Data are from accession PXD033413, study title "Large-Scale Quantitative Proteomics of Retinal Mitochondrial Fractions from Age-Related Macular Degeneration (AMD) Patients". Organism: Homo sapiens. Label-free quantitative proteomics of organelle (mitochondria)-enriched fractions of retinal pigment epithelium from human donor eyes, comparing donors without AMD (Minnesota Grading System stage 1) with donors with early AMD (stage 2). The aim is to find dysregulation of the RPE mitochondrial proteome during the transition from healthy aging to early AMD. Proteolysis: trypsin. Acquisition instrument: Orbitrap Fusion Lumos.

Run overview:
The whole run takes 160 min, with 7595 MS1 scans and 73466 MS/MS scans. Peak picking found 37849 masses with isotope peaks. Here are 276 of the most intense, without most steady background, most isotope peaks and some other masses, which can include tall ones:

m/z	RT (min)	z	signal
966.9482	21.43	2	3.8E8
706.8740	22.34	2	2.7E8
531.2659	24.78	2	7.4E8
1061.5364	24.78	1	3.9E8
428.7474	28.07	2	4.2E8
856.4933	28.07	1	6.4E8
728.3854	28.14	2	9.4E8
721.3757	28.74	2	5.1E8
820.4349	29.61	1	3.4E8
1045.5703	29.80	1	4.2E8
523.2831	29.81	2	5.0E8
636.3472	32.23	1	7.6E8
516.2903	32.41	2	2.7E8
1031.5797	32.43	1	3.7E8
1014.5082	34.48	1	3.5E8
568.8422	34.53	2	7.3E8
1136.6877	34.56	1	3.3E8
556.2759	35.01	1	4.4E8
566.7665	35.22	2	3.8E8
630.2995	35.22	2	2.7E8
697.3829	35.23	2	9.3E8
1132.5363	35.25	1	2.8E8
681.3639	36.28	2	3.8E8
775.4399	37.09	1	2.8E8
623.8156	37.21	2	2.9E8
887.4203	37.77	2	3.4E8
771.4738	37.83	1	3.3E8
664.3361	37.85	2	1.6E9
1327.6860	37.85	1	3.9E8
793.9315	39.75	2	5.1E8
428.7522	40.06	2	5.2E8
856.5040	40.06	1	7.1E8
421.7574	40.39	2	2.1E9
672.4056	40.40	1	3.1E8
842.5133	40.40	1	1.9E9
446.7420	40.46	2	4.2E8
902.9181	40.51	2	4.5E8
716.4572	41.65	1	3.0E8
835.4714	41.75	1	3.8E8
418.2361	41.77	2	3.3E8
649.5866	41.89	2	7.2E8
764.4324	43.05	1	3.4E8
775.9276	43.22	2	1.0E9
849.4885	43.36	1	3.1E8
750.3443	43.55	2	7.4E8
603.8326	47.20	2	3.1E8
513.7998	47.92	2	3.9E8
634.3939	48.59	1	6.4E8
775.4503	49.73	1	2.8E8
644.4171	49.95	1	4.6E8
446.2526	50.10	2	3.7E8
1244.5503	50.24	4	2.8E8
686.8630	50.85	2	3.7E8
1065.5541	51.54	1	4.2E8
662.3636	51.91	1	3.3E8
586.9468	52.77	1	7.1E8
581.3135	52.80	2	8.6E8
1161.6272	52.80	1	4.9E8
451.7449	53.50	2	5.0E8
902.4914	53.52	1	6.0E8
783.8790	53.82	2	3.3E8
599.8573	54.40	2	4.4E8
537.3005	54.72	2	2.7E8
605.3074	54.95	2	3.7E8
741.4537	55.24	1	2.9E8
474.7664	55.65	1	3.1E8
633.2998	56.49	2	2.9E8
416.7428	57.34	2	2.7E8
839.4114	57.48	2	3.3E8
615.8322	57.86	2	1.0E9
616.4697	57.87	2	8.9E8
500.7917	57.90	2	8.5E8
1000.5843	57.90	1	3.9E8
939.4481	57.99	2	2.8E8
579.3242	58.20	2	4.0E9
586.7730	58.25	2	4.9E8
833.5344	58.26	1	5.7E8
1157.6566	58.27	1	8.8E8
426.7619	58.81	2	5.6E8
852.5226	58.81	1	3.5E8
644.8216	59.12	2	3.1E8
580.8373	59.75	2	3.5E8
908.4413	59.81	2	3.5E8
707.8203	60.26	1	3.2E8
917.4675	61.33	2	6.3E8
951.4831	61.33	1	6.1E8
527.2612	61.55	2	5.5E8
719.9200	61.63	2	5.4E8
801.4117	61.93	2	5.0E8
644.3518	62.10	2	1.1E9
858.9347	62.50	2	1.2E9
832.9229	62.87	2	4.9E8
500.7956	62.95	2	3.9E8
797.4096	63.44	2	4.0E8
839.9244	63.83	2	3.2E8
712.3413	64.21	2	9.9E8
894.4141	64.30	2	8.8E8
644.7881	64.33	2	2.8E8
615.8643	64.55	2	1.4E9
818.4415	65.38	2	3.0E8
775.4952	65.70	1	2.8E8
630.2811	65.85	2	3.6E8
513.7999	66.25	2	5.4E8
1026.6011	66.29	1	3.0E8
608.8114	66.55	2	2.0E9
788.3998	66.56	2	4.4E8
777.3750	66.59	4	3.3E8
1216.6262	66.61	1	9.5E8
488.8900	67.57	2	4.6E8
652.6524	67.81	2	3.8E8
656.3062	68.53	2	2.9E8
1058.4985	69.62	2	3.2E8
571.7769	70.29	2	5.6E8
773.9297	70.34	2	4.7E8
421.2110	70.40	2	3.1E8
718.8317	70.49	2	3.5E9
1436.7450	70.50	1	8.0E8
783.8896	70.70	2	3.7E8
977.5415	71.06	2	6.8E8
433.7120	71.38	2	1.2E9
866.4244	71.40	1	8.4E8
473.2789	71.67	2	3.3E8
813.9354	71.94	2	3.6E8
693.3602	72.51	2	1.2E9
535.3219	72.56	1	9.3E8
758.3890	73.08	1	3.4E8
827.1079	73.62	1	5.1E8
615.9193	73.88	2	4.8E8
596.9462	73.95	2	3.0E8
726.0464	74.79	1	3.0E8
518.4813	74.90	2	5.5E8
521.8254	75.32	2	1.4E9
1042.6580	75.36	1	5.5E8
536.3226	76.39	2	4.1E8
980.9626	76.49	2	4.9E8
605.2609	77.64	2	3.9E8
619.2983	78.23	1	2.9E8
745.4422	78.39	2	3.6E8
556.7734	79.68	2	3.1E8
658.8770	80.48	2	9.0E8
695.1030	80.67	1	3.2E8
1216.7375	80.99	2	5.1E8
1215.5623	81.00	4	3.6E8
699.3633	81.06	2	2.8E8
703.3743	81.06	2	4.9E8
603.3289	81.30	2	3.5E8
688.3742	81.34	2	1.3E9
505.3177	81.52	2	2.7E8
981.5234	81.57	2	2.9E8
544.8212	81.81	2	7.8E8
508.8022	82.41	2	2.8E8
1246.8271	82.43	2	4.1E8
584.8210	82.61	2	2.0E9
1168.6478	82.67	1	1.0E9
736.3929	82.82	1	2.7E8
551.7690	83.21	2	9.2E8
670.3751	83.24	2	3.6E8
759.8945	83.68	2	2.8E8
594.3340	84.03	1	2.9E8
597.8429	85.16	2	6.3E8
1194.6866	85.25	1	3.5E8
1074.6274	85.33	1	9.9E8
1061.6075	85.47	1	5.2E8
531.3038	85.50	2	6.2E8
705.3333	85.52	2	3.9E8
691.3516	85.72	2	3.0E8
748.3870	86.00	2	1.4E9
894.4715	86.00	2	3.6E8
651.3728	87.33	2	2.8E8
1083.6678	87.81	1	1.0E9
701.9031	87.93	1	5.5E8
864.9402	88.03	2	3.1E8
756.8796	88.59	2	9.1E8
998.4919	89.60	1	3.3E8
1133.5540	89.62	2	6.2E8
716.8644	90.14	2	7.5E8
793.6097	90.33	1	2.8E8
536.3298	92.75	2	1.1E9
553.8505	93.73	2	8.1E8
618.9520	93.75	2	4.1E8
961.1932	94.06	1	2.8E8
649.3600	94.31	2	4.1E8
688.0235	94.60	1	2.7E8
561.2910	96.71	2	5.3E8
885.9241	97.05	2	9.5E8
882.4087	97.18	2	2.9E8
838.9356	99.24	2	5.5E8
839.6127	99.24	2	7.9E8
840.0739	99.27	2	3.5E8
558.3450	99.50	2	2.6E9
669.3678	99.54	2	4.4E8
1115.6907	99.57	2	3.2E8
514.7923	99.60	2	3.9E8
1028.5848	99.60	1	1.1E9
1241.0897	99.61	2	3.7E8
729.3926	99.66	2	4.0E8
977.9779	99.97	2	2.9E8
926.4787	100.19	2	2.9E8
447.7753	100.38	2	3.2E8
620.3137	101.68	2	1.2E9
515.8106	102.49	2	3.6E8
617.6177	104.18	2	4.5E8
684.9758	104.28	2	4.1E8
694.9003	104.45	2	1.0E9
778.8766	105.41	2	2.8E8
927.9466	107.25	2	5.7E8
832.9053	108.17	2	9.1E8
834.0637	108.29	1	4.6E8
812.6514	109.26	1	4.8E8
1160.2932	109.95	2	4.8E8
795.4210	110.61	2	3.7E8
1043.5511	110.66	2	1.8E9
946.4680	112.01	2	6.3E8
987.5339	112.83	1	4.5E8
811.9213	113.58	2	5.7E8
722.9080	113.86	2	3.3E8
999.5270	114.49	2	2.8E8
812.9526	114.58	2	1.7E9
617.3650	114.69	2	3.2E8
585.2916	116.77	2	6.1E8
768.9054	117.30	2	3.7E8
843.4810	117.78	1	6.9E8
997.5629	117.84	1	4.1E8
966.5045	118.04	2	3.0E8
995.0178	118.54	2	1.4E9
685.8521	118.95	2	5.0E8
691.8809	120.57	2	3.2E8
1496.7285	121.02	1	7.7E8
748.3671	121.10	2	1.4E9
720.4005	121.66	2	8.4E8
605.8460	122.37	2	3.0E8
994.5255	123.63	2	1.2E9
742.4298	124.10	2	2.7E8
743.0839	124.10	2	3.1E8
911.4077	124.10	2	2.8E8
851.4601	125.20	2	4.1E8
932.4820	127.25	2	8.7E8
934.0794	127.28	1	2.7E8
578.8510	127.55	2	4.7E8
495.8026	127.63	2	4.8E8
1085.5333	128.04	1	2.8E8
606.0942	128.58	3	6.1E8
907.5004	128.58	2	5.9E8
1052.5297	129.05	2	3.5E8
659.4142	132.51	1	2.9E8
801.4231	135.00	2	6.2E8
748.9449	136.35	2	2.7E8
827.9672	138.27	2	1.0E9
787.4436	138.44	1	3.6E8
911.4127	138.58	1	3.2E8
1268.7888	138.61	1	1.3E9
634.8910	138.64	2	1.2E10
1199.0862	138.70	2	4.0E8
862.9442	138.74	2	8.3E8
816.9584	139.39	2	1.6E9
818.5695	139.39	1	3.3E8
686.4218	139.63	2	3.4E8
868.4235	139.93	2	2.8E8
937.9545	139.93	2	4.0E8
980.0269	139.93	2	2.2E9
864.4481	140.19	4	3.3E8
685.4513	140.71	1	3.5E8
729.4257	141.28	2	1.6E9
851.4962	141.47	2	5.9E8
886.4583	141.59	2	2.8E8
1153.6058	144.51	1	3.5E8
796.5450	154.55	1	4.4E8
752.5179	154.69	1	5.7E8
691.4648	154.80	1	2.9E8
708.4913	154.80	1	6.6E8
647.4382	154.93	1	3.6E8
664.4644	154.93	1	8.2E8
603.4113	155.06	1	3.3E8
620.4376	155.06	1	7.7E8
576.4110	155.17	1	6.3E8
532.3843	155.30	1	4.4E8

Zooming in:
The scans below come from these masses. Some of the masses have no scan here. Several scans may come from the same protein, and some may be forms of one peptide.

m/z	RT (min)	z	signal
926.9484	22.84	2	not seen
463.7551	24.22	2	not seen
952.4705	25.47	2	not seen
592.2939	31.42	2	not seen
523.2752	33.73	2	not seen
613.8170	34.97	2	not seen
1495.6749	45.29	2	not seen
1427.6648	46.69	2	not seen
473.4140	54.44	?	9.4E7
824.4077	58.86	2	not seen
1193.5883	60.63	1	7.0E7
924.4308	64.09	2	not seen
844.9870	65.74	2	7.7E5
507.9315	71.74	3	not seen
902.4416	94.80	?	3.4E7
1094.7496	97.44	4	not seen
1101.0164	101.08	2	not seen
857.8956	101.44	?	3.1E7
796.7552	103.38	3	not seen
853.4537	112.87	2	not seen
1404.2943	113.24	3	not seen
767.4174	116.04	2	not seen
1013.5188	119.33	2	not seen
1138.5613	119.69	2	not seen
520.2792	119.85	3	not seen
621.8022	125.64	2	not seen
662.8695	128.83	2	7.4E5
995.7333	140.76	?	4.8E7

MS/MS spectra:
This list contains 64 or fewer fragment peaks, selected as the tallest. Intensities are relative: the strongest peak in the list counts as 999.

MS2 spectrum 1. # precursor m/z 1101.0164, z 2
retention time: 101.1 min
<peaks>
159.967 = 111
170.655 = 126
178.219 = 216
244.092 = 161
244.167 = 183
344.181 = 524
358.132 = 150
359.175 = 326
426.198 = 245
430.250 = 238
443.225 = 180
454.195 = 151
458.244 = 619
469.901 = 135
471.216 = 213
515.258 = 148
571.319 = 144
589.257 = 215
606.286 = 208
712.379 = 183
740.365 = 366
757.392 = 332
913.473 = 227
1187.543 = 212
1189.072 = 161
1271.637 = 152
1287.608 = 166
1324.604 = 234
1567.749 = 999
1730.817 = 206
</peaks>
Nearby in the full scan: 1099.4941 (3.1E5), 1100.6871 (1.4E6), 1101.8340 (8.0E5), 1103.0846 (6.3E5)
Marked peaks: 244.167: y2 +PK | 913.473: y7 | 1567.749: y13 | 1730.817: y14 +Y | 244.092: b3 +GGE | 358.132: b4 +N | 471.216: b5 +I | 454.195: b5-NH3 | 443.225: a5
Best candidate: GGENIYPAELEDFFHTHPK
Reliability: 90%
Source protein: Medium-chain acyl-CoA ligase ACSF2, mitochondrial (ACSF2, Q96CM8)

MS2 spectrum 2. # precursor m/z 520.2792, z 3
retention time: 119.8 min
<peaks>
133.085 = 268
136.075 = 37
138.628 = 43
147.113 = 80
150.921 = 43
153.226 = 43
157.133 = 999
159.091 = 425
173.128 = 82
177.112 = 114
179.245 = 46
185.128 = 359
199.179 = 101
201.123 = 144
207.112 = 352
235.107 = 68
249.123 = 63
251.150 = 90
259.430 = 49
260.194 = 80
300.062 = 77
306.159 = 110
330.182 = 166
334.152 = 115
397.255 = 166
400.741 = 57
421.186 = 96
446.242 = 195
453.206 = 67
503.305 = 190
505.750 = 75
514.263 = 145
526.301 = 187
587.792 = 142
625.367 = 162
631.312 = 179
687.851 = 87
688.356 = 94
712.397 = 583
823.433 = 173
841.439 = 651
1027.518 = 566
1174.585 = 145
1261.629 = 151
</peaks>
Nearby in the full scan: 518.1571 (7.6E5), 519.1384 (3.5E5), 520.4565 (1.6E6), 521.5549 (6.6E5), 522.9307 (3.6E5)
Marked peaks: 147.113: y1 +K | 260.194: y2 +L | 397.255: y3 +H | 526.301: y4 +E | 625.367: y5 +V | 712.397: y6 +S | 841.439: y7 +E | 1027.518: y8 +W | 514.263: y8^2 | 1174.585: y9 +F | 587.792: y9^2 | 1261.629: y10 +S | 631.312: y10^2 | 687.851: y11^2 +I | 185.128: b2 +AL | 823.433: y7-H2O | 505.750: y8-NH3^2 | 157.133: a2 | 173.128: int IS-CO | 201.123: int IS | 207.112: int SF-CO | 235.107: int SF | 251.150: int HL | 306.159: int FW-CO | 334.152: int FW | 421.186: int SFW | 453.206: int SVEH | 159.091: immonium W | 688.356: y11^2 isotope
Best candidate: ALISFWESVEHLK
Reliability: 99%
Source protein: Sorting nexin-25 (SNX25, Q9H3E2)

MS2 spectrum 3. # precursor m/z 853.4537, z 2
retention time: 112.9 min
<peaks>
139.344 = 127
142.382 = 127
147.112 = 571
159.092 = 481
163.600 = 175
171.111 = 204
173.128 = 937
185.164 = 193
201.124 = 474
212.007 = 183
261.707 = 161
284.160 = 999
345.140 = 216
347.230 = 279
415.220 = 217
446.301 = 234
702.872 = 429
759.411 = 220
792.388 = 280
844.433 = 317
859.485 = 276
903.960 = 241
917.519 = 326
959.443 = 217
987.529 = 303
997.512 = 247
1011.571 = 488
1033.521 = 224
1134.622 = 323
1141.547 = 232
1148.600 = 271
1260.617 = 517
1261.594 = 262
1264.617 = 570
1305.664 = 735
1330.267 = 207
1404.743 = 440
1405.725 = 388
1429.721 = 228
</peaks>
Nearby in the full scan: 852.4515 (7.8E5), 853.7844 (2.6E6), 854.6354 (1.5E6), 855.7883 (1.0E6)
Marked peaks: 147.112: y1 +K | 347.230: y3 +SI | 446.301: y4 +V | 917.519: y8 | 1305.664: y11 +DC[+57.0215]L | 1404.743: y12 +V | 702.872: y12^2 | 759.411: y13^2 +I | 1260.617: b11 | 284.160: b3-H2O | 415.220: int LDVS
Best candidate: STIVDC[+57.0215]LKDLDVSIK
Reliability: 99%
Source protein: AP-1 complex subunit gamma-1 (AP1G1, O43747)

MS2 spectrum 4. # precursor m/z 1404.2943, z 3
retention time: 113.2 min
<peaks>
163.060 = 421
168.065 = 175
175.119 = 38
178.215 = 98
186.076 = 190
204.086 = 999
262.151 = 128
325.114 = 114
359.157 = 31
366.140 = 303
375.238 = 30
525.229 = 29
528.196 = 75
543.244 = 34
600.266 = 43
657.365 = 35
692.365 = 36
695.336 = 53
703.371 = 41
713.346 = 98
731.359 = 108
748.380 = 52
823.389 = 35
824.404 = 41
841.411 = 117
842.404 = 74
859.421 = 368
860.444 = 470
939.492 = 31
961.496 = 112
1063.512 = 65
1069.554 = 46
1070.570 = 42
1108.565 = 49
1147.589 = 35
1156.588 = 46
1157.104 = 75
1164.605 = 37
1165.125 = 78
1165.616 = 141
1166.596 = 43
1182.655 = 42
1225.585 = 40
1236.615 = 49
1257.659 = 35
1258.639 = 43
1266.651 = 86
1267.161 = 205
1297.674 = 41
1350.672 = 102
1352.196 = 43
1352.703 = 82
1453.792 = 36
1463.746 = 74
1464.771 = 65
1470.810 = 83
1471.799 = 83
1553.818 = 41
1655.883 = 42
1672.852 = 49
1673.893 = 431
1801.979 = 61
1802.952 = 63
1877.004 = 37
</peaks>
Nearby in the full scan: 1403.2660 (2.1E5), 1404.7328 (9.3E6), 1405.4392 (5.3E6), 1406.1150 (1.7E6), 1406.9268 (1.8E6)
Marked peaks: 175.119: y1 +R | 262.151: y2 +S | 375.238: y3 +I | 657.365: y6 +PAN | 1147.589: y10 | 1470.810: y13 +PIL | 359.157: b4 | 731.359: b8 | 859.421: b9 +Q | 1069.554: b11 +PI | 1182.655: b12 +L | 1672.852: b16 | 1453.792: y13-NH3 | 1070.570: y20-NH3^2 | 543.244: b6-H2O | 600.266: b7-H2O | 713.346: b8-H2O | 841.411: b9-H2O | 842.404: b9-NH3 | 1165.616: b12-NH3 | 1553.818: b15-H2O | 168.065: HexNAc-2H2O | 186.076: HexNAc-H2O | 204.086: HexNAc | 366.140: HexHexNAc | 528.196: Hex2HexNAc | 1165.125: Y0^2 | 1266.651: Y1^2 | 1267.161: Y1^2 isotope
Best candidate: TAADTTGLQPILNQFTPANISR, glycosylated (about 1882 Da of glycan, composition uncertain)
Reliability: 90%
Source protein: Integrin alpha-V (ITGAV, P06756)

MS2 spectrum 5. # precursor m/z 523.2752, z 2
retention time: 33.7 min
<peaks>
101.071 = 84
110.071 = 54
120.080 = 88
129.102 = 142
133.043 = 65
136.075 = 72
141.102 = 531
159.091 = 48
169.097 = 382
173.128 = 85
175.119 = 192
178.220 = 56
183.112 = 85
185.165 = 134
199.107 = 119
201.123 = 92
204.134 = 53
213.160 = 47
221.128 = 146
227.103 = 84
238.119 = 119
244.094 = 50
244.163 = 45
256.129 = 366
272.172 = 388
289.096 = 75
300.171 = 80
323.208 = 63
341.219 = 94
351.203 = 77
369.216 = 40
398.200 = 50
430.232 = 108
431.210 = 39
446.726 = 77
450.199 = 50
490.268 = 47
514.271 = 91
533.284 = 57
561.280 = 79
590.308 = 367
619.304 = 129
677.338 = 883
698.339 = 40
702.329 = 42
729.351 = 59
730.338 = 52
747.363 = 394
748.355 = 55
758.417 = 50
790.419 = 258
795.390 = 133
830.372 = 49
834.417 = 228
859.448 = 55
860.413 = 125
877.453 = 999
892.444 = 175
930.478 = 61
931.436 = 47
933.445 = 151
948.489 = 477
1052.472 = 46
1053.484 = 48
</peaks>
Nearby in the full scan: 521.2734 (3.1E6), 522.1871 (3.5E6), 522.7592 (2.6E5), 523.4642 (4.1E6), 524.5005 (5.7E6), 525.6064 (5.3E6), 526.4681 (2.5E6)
Marked peaks: 175.119: y1 +R | 533.284: y5 | 590.308: y6 +G | 677.338: y7 +S | 790.419: y8 +L | 877.453: y9 +S | 948.489: y10 +A | 169.097: b2 +PA | 256.129: b3 +S | 369.216: b4 +L | 859.448: y9-H2O | 930.478: y10-H2O | 238.119: b3-H2O | 351.203: b4-H2O | 141.102: a2 | 341.219: a4 | 514.271: prec-H2O^2 | 173.128: int SL-CO | 183.112: int SL-H2O | 201.123: int SL
Best candidate: PASLSGGAMVR
Reliability: 99%
Source protein: Complement C1q tumor necrosis factor-related protein 5 (C1QTNF5, Q9BXJ0)

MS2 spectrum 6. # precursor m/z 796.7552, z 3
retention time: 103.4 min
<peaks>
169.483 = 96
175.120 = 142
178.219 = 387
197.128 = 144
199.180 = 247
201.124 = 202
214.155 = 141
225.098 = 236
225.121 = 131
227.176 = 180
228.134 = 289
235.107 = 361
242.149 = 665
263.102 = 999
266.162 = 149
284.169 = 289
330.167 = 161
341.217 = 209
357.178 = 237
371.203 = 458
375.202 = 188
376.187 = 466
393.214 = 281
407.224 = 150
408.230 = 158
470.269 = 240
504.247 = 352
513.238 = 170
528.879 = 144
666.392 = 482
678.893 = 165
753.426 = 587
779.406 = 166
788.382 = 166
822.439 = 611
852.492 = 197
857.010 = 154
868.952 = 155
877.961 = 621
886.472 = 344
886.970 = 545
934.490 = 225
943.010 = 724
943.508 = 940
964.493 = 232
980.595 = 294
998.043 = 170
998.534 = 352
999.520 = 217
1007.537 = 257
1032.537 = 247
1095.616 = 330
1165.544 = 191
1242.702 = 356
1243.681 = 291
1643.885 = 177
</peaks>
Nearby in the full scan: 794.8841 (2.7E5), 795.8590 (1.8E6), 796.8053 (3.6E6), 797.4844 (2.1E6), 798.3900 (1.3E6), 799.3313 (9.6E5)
Marked peaks: 284.169: y2 +HK | 371.203: y3 +S | 470.269: y4 +V | 666.392: y6 +PV | 753.426: y7 +S | 852.492: y8 +V | 980.595: y9 +K | 1095.616: y10 +D | 1643.885: y15 | 822.439: y15^2 | 886.472: y16^2 +Q | 943.010: y17^2 +I | 263.102: b2 +FD | 376.187: b3 +L | 504.247: b4 +Q | 266.162: y2-H2O | 877.961: y16-NH3^2 | 934.490: y17-NH3^2 | 998.043: y18-H2O^2 | 998.534: y18-NH3^2 | 235.107: a2 | 197.128: int PV | 214.155: int LQ-CO | 225.098: int SH | 228.134: int NL | 242.149: int LQ | 357.178: int DLQ | 375.202: int NLF | 886.970: y16^2 isotope | 943.508: y17^2 isotope
Best candidate: FDLQIQSSNLFDKVSPVVSHK
Reliability: 99%
Source protein: Integrin alpha-V (ITGAV, P06756)

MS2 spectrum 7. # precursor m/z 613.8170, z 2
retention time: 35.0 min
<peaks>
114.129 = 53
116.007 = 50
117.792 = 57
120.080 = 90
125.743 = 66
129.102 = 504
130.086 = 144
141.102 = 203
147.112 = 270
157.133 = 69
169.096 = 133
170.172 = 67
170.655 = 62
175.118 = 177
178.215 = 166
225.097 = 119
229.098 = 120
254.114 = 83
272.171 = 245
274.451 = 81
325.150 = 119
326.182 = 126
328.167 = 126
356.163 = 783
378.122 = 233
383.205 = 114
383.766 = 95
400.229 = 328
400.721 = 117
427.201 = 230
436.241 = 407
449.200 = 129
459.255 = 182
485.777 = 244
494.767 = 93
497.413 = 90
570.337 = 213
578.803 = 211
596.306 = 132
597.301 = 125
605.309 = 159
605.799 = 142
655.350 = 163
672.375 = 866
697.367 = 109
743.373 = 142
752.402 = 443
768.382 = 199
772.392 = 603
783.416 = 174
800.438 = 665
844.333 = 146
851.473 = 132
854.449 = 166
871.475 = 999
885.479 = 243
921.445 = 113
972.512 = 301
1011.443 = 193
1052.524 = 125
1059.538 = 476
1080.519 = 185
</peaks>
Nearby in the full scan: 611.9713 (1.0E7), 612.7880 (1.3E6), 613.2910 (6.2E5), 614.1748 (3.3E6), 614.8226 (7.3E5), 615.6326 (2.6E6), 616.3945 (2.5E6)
Marked peaks: 147.112: y1 +K | 459.255: y4 +PSQ | 672.375: y6 +GR | 800.438: y7 +Q | 400.721: y7^2 | 871.475: y8 +A | 436.241: y8^2 | 485.777: y9^2 +V | 356.163: b3 +C[+39.9949]LV | 427.201: b4 +A | 768.382: b7 +QGR | 1080.519: b10 +PSQ | 129.102: y1-H2O | 130.086: y1-NH3 | 655.350: y6-NH3 | 783.416: y7-NH3 | 854.449: y8-NH3 | 229.098: a2 | 328.167: a3 | 1052.524: a10 | 605.309: prec-NH3^2
Best candidate: C[+39.9949]LVAQGRPSQK
Reliability: 75%
Alternatives: anything else, probability 25%
Source protein: Polypeptide N-acetylgalactosaminyltransferase 11 (GALNT11, Q8NCW6), if the peptide is right

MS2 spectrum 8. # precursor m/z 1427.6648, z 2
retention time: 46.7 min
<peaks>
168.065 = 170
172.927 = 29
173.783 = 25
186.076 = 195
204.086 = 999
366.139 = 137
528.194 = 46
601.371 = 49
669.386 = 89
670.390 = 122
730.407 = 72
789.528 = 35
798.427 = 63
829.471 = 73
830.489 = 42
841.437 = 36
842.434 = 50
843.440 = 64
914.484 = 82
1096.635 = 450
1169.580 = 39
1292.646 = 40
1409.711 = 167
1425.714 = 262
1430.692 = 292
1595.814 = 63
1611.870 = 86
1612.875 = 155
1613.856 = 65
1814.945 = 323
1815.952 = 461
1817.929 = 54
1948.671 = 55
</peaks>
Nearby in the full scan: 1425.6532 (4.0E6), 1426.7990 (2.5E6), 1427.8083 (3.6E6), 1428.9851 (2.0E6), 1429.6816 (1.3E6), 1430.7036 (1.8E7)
Marked peaks: 601.371: y6 | 730.407: y7 +E | 829.471: y8 +V | 1096.635: y11 +PGI | 168.065: HexNAc-2H2O | 186.076: HexNAc-H2O | 204.086: HexNAc | 366.139: HexHexNAc | 528.194: Hex2HexNAc | 1611.870: Y0 | 1814.945: Y1 | 1612.875: Y0 isotope | 1815.952: Y1 isotope
Best candidate: ANTTQPGIVEGGQVLK carrying about 1241 Da of N-glycan of unsettled composition, taking the precursor as the M+1 isotope peak
Reliability: 90%
Source protein: Integrin alpha-V (ITGAV, P06756)

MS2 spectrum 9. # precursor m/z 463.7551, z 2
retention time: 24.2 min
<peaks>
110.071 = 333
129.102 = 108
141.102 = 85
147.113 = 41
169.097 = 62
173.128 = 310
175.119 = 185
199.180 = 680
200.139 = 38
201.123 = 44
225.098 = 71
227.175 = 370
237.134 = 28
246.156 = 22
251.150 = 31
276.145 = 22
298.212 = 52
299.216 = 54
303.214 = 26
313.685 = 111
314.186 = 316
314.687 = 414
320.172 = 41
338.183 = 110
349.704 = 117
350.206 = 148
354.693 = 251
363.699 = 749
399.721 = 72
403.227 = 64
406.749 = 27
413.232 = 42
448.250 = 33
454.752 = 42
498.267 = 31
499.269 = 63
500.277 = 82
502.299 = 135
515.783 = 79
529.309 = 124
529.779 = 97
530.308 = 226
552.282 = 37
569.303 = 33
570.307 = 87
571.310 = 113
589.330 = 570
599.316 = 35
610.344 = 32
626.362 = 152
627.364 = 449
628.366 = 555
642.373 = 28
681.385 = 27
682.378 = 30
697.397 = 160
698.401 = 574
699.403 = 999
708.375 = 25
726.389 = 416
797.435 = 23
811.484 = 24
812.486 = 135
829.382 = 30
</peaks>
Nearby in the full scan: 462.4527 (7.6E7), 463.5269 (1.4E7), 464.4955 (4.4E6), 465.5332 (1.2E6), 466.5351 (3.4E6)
Marked peaks: 175.119: y1 +R | 403.227: y3 +ID | 502.299: y4 +V | 589.330: y5 +S | 726.389: y6 +H | 363.699: y6^2 | 413.232: y7^2 +V | 201.123: b2 +TV | 338.183: b3 +H | 708.375: y6-H2O | 354.693: y6-H2O^2 | 320.172: b3-H2O | 173.128: a2 | 454.752: prec-H2O^2 | 110.071: immonium H
Best candidate: TVHSVIDR
Reliability: 99%
Source protein: Polypeptide N-acetylgalactosaminyltransferase 11 (GALNT11, Q8NCW6)

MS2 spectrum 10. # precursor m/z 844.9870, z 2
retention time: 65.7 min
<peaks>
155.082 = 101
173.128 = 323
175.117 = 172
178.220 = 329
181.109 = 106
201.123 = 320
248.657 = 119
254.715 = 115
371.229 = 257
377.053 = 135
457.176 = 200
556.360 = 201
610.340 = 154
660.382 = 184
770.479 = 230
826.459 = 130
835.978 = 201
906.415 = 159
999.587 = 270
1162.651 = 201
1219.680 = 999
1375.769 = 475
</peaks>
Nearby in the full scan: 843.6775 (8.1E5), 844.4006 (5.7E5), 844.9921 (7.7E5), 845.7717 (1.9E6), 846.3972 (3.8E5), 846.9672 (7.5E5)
Marked peaks: 556.360: y5 | 770.479: y7 +TL | 999.587: y9 +TQ | 1162.651: y10 +Y | 1219.680: y11 +G | 610.340: y11^2 | 1375.769: y13 +GV | 201.123: b2 +SL | 371.229: b4 +IG | 173.128: a2 | 835.978: prec-H2O^2 | 155.082: int PG
Best candidate: SLIGVGYTQTLRPGVK
Reliability: 99%
Source protein: Non-selective voltage-gated ion channel VDAC2 (VDAC2, P45880)

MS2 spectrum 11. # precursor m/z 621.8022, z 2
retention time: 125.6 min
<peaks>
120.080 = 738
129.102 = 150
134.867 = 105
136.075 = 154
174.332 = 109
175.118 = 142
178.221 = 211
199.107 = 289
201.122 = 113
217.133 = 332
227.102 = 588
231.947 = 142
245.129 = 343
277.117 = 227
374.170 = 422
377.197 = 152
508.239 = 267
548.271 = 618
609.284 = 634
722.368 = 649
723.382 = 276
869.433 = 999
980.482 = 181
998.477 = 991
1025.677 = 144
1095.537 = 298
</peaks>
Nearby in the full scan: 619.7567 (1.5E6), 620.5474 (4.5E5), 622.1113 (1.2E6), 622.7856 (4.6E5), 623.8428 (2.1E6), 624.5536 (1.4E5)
Marked peaks: 175.118: y1 +R | 377.197: y3 +MA | 508.239: y4 +M | 609.284: y5 +T | 722.368: y6 +L | 869.433: y7 +F | 998.477: y8 +E | 1095.537: y9 +P | 548.271: y9^2 | 245.129: b2 +FP | 374.170: b3 +E | 980.482: y8-H2O | 217.133: a2 | 199.107: int PE-CO | 227.102: int PE | 277.117: int EF | 120.080: immonium F
Best candidate: FPEFLTMMAR
Reliability: 99%
Source protein: Calmodulin-1 (CALM1, P0DP23)

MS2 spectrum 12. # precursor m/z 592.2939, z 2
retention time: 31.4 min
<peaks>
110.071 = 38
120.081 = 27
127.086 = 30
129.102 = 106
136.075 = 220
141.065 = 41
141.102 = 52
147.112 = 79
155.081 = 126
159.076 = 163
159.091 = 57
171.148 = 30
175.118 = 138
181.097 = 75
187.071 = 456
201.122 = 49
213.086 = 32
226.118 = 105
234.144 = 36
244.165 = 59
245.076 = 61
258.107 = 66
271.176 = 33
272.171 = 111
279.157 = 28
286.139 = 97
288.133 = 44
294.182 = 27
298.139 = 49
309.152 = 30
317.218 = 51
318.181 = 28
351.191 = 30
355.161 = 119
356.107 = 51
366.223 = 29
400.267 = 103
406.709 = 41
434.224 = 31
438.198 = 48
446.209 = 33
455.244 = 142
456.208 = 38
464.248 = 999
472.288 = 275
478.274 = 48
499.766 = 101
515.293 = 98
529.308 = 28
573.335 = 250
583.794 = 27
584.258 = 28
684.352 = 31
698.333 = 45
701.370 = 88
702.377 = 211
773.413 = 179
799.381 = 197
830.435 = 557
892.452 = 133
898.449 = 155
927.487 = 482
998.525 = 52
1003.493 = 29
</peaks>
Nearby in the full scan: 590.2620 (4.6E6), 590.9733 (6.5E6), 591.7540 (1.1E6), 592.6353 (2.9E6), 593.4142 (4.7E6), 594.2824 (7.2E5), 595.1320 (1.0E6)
Marked peaks: 147.112: y1 +K | 234.144: y2 +S | 434.224: y4 +AE | 698.333: y6 +YT | 799.381: y7 +T | 898.449: y8 +V | 187.071: b2 +DA | 286.139: b3 +V | 129.102: y1-H2O | 159.076: a2 | 136.075: immonium Y
Best candidate: DAVVTYTAESK
Reliability: 99%
Source protein: Solute carrier family 12 member 2 (SLC12A2, P55011)
Probable co-eluting peptide: GEAPGAETPSLR, 2+, precursor 592.80. Ions: 175.118: y1 | 258.107: b3 | 355.161: b4 | 472.288: y4 | 573.335: y5 | 702.377: y6 | 773.413: y7 | 830.435: y8 | 927.487: y9 | 998.525: y10

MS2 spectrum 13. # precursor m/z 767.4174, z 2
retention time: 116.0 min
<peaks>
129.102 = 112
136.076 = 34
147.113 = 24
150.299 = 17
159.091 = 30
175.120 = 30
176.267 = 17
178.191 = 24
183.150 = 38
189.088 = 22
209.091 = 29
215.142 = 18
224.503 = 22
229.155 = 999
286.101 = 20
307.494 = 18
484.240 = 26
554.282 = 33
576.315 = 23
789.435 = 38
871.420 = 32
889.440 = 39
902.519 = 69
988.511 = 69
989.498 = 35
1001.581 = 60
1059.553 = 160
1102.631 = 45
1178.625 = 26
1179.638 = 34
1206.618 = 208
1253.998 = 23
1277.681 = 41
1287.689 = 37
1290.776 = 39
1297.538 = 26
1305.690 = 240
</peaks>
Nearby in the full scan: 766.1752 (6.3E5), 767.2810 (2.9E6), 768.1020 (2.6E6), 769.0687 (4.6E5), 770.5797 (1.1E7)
Marked peaks: 229.155: y2 +PI | 576.315: b5 | 889.440: b8 +PDT | 988.511: b9 +V | 1059.553: b10 +A | 1206.618: b11 +F | 1305.690: b12 +V | 1287.689: b12-H2O | 1178.625: a11 | 484.240: int PDTVA | 136.076: immonium Y | 1179.638: a11 isotope
Best candidate: KIGYNPDTVAFVPI
Reliability: 90%
Source protein: Elongation factor 1-alpha 1 (EEF1A1, P68104) (or a close relative)

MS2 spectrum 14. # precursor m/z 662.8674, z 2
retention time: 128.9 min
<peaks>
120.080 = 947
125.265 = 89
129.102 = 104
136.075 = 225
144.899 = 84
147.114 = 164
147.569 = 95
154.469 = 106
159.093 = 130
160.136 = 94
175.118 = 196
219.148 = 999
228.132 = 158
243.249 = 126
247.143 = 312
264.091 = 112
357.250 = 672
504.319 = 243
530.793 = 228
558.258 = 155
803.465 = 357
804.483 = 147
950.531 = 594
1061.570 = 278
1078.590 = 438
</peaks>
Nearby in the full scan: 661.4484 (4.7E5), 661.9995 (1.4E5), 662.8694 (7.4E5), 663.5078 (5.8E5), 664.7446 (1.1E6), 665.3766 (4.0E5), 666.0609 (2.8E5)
Marked peaks: 147.114: y1 +K | 357.250: y3 +PL | 504.319: y4 +F | 803.465: y7 +AEV | 950.531: y8 +F | 1078.590: y9 +Q | 247.143: b2 +FV | 129.102: y1-H2O | 1061.570: y9-NH3 | 530.793: y9-H2O^2 | 219.148: a2 | 228.132: int VQ | 120.080: immonium F
Best candidate: FVQFAEVFPLK
Reliability: 99%
Source protein: Transmembrane protein 35B (TMEM35B, Q8NCS4)

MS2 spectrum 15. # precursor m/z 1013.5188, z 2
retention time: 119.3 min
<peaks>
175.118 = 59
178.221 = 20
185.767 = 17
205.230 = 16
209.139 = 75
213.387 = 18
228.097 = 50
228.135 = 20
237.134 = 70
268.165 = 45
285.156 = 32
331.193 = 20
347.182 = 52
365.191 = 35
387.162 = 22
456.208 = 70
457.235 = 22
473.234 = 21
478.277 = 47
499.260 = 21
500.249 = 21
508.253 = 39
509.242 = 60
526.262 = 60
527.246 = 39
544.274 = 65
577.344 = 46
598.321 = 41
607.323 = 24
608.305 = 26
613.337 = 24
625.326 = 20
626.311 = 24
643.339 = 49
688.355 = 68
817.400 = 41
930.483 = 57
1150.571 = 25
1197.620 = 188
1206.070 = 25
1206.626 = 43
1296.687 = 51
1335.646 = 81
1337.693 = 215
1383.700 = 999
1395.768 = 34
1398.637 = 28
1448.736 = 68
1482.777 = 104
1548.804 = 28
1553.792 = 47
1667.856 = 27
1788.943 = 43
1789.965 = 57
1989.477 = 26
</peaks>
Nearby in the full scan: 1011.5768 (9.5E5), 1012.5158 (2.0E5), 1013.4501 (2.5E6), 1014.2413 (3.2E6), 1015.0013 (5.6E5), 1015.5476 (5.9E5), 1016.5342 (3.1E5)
Marked peaks: 175.118: y1 +R | 688.355: y6 | 817.400: y7 +E | 930.483: y8 +L | 1383.700: y12 | 1482.777: y13 +V | 1553.792: y14 +A | 1667.856: y15 +N | 473.234: b5 | 544.274: b6 +A | 643.339: b7 +V | 228.097: b3-H2O | 456.208: b5-NH3 | 526.262: b6-H2O | 527.246: b6-NH3 | 625.326: b7-H2O | 626.311: b7-NH3 | 228.135: int LN | 268.165: int AVP | 285.156: int GLN
Best candidate: STGLNAVPS[+27.9949]QILEGQWAAR
Reliability: 35%
Alternatives: anything else, probability 65%
Source protein: Integrin alpha-V (ITGAV, P06756), if the peptide is right

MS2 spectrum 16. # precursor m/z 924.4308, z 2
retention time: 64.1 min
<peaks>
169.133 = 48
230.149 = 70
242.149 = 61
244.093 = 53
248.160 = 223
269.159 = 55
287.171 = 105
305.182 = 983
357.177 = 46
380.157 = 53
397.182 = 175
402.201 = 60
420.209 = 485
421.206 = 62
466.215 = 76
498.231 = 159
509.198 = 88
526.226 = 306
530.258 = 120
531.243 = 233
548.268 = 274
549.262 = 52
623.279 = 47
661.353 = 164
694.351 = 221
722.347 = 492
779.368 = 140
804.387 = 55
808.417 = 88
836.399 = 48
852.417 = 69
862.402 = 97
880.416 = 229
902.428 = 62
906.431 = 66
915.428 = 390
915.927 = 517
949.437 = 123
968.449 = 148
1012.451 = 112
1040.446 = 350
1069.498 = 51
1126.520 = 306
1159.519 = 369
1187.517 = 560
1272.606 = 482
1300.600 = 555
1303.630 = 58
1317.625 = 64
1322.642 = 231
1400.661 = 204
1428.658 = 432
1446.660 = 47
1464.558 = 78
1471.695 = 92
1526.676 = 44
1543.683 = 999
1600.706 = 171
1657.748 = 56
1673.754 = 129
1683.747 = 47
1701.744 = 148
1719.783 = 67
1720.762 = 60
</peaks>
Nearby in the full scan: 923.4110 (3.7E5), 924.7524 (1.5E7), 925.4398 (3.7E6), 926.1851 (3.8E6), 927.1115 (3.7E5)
Marked peaks: 248.160: y2 +TK | 305.182: y3 +G | 420.209: y4 +D | 548.268: y5 +Q | 661.353: y6 +L | 808.417: y7 +F | 968.449: y8 +C[+57.0215] | 1069.498: y9 +T | 1126.520: y10 +G | 1322.642: y12 +PV | 397.182: b3 +[-17.0265]-QER | 526.226: b4 +E | 623.279: b5 +P | 722.347: b6 +V | 779.368: b7 +G | 880.416: b8 +T | 1040.446: b9 +C[+57.0215] | 1187.517: b10 +F | 1300.600: b11 +L | 1428.658: b12 +Q | 1543.683: b13 +D | 1600.706: b14 +G | 1701.744: b15 +T | 230.149: y2-H2O | 287.171: y3-H2O | 402.201: y4-H2O | 530.258: y5-H2O | 531.243: y5-NH3 | 380.157: b3-NH3 | 509.198: b4-NH3 | 862.402: b8-H2O | 1683.747: b15-H2O | 498.231: a4 | 694.351: a6 | 852.417: a8 | 1012.451: a9 | 1159.519: a10 | 1272.606: a11 | 1400.661: a12 | 1673.754: a15 | 915.428: prec-H2O^2 | 915.927: prec-NH3^2 | 242.149: int LQ | 244.093: int QD | 357.177: int LQD
Best candidate: [-17.0265]-QEREPVGTC[+57.0215]FLQDGTK
Reliability: 99%
Source protein: Integrin alpha-V (ITGAV, P06756)

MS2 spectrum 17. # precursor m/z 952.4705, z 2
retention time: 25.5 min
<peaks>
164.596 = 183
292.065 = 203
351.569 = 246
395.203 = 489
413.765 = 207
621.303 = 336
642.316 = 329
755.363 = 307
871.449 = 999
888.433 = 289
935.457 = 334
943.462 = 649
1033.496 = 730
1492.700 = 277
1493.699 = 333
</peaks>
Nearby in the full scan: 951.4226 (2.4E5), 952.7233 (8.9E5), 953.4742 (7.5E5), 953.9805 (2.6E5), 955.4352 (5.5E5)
Marked peaks: 871.449: y8 | 642.316: y12^2 | 755.363: y14^2 +PE | 395.203: b4 | 621.303: b6 +PE | 1033.496: b10 | 1492.700: y14-NH3 | 943.462: prec-H2O^2 | 1493.699: y14-NH3 isotope
Best candidate: SLGHPEPLSN[+0.9840]GRPQGNSR
Reliability: 60%
Alternatives: anything else, probability 40%
Source protein: Presenilin-1 (PSEN1, P49768), if the peptide is right

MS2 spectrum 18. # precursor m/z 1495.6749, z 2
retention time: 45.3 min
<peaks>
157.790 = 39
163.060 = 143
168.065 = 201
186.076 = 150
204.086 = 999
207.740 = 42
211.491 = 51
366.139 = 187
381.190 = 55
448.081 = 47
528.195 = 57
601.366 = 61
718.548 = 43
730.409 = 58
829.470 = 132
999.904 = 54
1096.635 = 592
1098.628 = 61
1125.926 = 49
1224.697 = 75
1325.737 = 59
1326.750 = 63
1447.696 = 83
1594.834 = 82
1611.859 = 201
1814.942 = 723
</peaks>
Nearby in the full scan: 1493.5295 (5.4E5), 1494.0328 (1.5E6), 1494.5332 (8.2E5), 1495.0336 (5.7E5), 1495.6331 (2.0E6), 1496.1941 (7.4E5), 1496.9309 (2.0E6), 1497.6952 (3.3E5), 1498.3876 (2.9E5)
Marked peaks: 601.366: y6 | 730.409: y7 +E | 829.470: y8 +V | 1096.635: y11 +PGI | 1224.697: y12 +Q | 1325.737: y13 +T | 168.065: HexNAc-2H2O | 186.076: HexNAc-H2O | 204.086: HexNAc | 366.139: HexHexNAc | 528.195: Hex2HexNAc | 1611.859: Y0 | 1814.942: Y1 | 1326.750: y13 isotope
Best candidate: AN[+1378.4757]TTQPGIVEGGQVLK
Reliability: 90%
Source protein: Integrin alpha-V (ITGAV, P06756)

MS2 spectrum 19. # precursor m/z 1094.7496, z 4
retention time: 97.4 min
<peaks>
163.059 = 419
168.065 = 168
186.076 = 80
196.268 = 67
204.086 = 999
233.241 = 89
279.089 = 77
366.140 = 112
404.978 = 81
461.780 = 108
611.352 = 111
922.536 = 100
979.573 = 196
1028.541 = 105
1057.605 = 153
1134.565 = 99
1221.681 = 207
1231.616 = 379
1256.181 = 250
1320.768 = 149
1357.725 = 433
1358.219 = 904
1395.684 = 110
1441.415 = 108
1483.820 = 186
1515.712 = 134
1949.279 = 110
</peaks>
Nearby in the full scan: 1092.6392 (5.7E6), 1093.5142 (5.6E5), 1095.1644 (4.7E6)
Marked peaks: 1028.541: y9 | 922.536: b9 | 461.780: b9^2 | 979.573: b10 +G | 1221.681: b12 +LE | 611.352: b12^2 | 1320.768: b13 +V | 1483.820: b14 +Y | 168.065: HexNAc-2H2O | 186.076: HexNAc-H2O | 204.086: HexNAc | 366.140: HexHexNAc | 1256.181: Y0^2 | 1357.725: Y1^2 | 1358.219: Y1^2 isotope
Best candidate: ARPVITVNAGLEVYPSILNQDN[+1864.6342]K
Reliability: 90%
Source protein: Integrin alpha-V (ITGAV, P06756)

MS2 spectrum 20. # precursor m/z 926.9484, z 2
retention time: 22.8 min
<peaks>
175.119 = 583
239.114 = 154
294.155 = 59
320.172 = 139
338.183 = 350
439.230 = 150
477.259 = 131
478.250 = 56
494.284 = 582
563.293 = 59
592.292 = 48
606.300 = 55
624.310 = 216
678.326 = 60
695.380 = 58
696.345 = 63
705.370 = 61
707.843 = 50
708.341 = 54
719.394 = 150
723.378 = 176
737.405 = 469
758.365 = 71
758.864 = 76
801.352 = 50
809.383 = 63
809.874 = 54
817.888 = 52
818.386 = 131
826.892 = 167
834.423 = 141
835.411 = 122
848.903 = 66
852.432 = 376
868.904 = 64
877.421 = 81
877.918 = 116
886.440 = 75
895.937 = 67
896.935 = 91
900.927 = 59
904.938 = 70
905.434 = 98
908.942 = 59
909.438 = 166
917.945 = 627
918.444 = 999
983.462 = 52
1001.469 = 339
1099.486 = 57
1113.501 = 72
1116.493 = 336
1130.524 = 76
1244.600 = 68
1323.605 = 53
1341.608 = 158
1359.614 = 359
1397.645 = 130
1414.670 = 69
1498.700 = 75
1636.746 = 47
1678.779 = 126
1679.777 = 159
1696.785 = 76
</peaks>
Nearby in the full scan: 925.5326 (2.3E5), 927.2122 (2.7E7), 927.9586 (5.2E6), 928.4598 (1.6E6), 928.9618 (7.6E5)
Marked peaks: 175.119: y1 +R | 494.284: y3 +YR | 737.405: y5 +KD | 852.432: y6 +D | 1130.524: y8 +YD | 1414.670: y11 +GQV | 707.843: y11^2 | 758.365: y12^2 +T | 826.892: y13^2 +H | 877.421: y14^2 +T | 338.183: b3 +VTH | 439.230: b4 +T | 624.310: b6 +GQ | 723.378: b7 +V | 886.440: b8 +Y | 1001.469: b9 +D | 1116.493: b10 +D | 1244.600: b11 +K | 1359.614: b12 +D | 1678.779: b14 +YR | 477.259: y3-NH3 | 719.394: y5-H2O | 834.423: y6-H2O | 835.411: y6-NH3 | 1113.501: y8-NH3 | 1397.645: y11-NH3 | 1498.700: y12-NH3 | 817.888: y13-H2O^2 | 818.386: y13-NH3^2 | 868.904: y14-NH3^2 | 320.172: b3-H2O | 606.300: b6-H2O | 705.370: b7-H2O | 983.462: b9-H2O | 1341.608: b12-H2O | 695.380: a7 | 917.945: prec-H2O^2 | 918.444: prec-NH3^2 | 239.114: int TH | 563.293: int KDYR | 708.341: y11^2 isotope | 758.864: y12^2 isotope | 877.918: y14^2 isotope | 1679.777: b14 isotope
Best candidate: VTHTGQVYDDKDYRR
Reliability: 99%
Source protein: NADH dehydrogenase [ubiquinone] iron-sulfur protein 6, mitochondrial (NDUFS6, O75380)

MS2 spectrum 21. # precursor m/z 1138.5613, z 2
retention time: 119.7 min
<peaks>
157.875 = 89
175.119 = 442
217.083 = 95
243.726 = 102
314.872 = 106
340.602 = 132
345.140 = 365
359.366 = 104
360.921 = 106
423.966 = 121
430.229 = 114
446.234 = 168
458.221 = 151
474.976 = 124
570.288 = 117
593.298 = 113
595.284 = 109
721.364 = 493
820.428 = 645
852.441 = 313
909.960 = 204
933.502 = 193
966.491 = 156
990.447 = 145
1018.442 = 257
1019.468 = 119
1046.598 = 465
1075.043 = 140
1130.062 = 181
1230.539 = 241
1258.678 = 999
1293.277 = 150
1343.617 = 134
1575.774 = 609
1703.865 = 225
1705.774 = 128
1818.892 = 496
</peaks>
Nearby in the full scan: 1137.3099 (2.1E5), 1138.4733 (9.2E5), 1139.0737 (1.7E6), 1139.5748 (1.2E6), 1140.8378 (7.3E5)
Marked peaks: 175.119: y1 +R | 446.234: y4 +GVD | 593.298: y5 +F | 721.364: y7 +GA | 820.428: y8 +V | 933.502: y9 +I | 1046.598: y10 +L | 1258.678: y12 +PD | 1575.774: y15 +N[-17.0265]GY | 1703.865: y16 +K | 852.441: y16^2 | 1818.892: y17 +D | 909.960: y17^2 | 966.491: y18^2 +I | 345.140: b4 | 458.221: b5 +I | 1018.442: b10 | 1230.539: b12 +PD | 1343.617: b13 +L | 430.229: a5 | 990.447: a10 | 1130.062: prec-NH3^2
Best candidate: GATDIDKN[-17.0265]GYPDLIVGAFGVDR
Reliability: 70%
Alternatives: anything else, probability 30%
Source protein: Integrin alpha-V (ITGAV, P06756), if the peptide is right

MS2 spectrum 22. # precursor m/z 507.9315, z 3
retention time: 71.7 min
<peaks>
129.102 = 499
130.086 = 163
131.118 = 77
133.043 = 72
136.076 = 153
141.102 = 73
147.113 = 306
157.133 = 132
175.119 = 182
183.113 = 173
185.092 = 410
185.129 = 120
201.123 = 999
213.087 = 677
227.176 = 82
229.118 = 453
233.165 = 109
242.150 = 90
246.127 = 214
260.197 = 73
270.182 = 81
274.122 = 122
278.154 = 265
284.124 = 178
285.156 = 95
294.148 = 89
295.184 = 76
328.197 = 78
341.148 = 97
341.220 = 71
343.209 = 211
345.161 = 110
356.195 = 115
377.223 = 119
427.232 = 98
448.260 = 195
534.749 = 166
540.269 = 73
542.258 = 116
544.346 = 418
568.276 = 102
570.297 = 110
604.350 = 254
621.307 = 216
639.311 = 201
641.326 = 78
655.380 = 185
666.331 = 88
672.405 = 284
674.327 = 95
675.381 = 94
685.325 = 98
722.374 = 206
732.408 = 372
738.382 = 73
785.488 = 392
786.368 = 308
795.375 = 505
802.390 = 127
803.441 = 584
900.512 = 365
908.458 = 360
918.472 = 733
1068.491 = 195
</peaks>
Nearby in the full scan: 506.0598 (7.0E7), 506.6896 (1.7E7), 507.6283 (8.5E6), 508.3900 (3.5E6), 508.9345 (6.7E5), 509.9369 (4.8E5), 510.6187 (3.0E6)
Marked peaks: 175.119: y1 +R | 666.331: y6 | 795.375: y7 +E | 908.458: y8 +I | 1068.491: y9 +C[+57.0215] | 534.749: y9^2 | 270.182: b3 +GVI | 341.220: b4 +A | 129.102: a2 | 133.043: immonium C(cam)
Best candidate: GVIALC[+57.0215]IED[-18.0106]GSIHR
Reliability: 60%
Alternatives: GVIALC[+57.0215]IEDGS[-18.0106]IHR, probability 10%; anything else, probability 30%
The doubt is over which residue is modified.
Source protein: Succinate dehydrogenase [ubiquinone] flavoprotein subunit, mitochondrial (SDHA, P31040), if the peptide is right

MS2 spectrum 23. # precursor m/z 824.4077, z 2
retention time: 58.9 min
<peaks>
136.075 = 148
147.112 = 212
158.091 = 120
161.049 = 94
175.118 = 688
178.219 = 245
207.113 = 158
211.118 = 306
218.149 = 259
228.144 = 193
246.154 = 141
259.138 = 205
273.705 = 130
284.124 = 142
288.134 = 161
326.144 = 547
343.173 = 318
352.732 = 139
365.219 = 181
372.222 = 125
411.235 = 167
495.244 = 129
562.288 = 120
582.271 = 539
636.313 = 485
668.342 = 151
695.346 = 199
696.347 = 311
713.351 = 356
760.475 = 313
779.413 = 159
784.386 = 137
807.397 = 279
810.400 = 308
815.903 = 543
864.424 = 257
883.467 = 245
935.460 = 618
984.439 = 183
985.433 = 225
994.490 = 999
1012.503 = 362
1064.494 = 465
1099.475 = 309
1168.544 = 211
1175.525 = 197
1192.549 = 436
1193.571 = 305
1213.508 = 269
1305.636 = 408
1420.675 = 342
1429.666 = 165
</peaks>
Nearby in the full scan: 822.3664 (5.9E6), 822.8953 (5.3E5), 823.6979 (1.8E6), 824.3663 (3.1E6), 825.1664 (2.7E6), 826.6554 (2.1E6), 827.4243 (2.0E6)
Marked peaks: 175.118: y1 +R | 636.313: y5 | 864.424: y7 +VE | 935.460: y8 +A | 1064.494: y9 +E | 1192.549: y10 +Q | 1305.636: y11 +I | 1420.675: y12 +D | 228.144: b2 +AR | 343.173: b3 +D | 713.351: b6 +IQE | 784.386: b7 +A | 883.467: b8 +V | 1012.503: b9 +E | 158.091: y1-NH3 | 259.138: y2-NH3 | 372.222: y3-NH3 | 1175.525: y10-NH3 | 211.118: b2-NH3 | 326.144: b3-NH3 | 695.346: b6-H2O | 994.490: b9-H2O | 815.903: prec-NH3^2
Best candidate: ARDIQEAVESC[+57.0215]LTR
Reliability: 99%
Source protein: Transmembrane and coiled-coil domains protein 2 (TMCC2, O75069)

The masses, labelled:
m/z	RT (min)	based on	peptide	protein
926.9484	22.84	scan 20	VTHTGQVYDDKDYRR	NDUFS6
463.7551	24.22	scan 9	TVHSVIDR	GALNT11
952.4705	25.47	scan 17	SLGHPEPLSN[+0.9840]GRPQGNSR (uncertain)	PSEN1, if the peptide is right
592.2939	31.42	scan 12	DAVVTYTAESK	SLC12A2
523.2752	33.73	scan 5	PASLSGGAMVR	C1QTNF5
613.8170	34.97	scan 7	C[+39.9949]LVAQGRPSQK (uncertain)	GALNT11, if the peptide is right
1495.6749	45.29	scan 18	AN[+1378.4757]TTQPGIVEGGQVLK	ITGAV
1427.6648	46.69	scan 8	ANTTQPGIVEGGQVLK plus an N-glycan near 1241 Da; its composition is open, taking the precursor as the M+1 isotope peak	ITGAV
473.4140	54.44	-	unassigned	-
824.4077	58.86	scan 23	ARDIQEAVESC[+57.0215]LTR	TMCC2
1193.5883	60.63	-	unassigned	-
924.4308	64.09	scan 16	[-17.0265]-QEREPVGTC[+57.0215]FLQDGTK	ITGAV
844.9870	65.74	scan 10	SLIGVGYTQTLRPGVK	VDAC2
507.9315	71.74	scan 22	GVIALC[+57.0215]IED[-18.0106]GSIHR (uncertain)	SDHA, if the peptide is right
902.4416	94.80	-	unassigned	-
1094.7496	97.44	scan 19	ARPVITVNAGLEVYPSILNQDN[+1864.6342]K	ITGAV
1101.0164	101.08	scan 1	GGENIYPAELEDFFHTHPK	ACSF2
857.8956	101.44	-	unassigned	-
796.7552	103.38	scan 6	FDLQIQSSNLFDKVSPVVSHK	ITGAV
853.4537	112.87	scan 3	STIVDC[+57.0215]LKDLDVSIK	AP1G1
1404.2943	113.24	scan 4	TAADTTGLQPILNQFTPANISR plus an N-glycan near 1882 Da; its composition is open	ITGAV
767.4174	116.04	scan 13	KIGYNPDTVAFVPI	EEF1A1 (or a close relative)
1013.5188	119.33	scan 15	STGLNAVPS[+27.9949]QILEGQWAAR (only a guess)	ITGAV, if the peptide is right
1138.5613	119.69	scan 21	GATDIDKN[-17.0265]GYPDLIVGAFGVDR (uncertain)	ITGAV, if the peptide is right
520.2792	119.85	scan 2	ALISFWESVEHLK	SNX25
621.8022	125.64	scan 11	FPEFLTMMAR	CALM1
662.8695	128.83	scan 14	FVQFAEVFPLK	TMEM35B
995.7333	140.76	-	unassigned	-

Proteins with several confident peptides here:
- Scans 4, 6, 8, 16, 18 and 19: 5 peptides of Integrin alpha-V (ITGAV, P06756). These scans cover residues 73-88, 150-165, 467-489, 597-618 and 743-763 of its 1048 residues. Scans 15 and 21 may belong here too.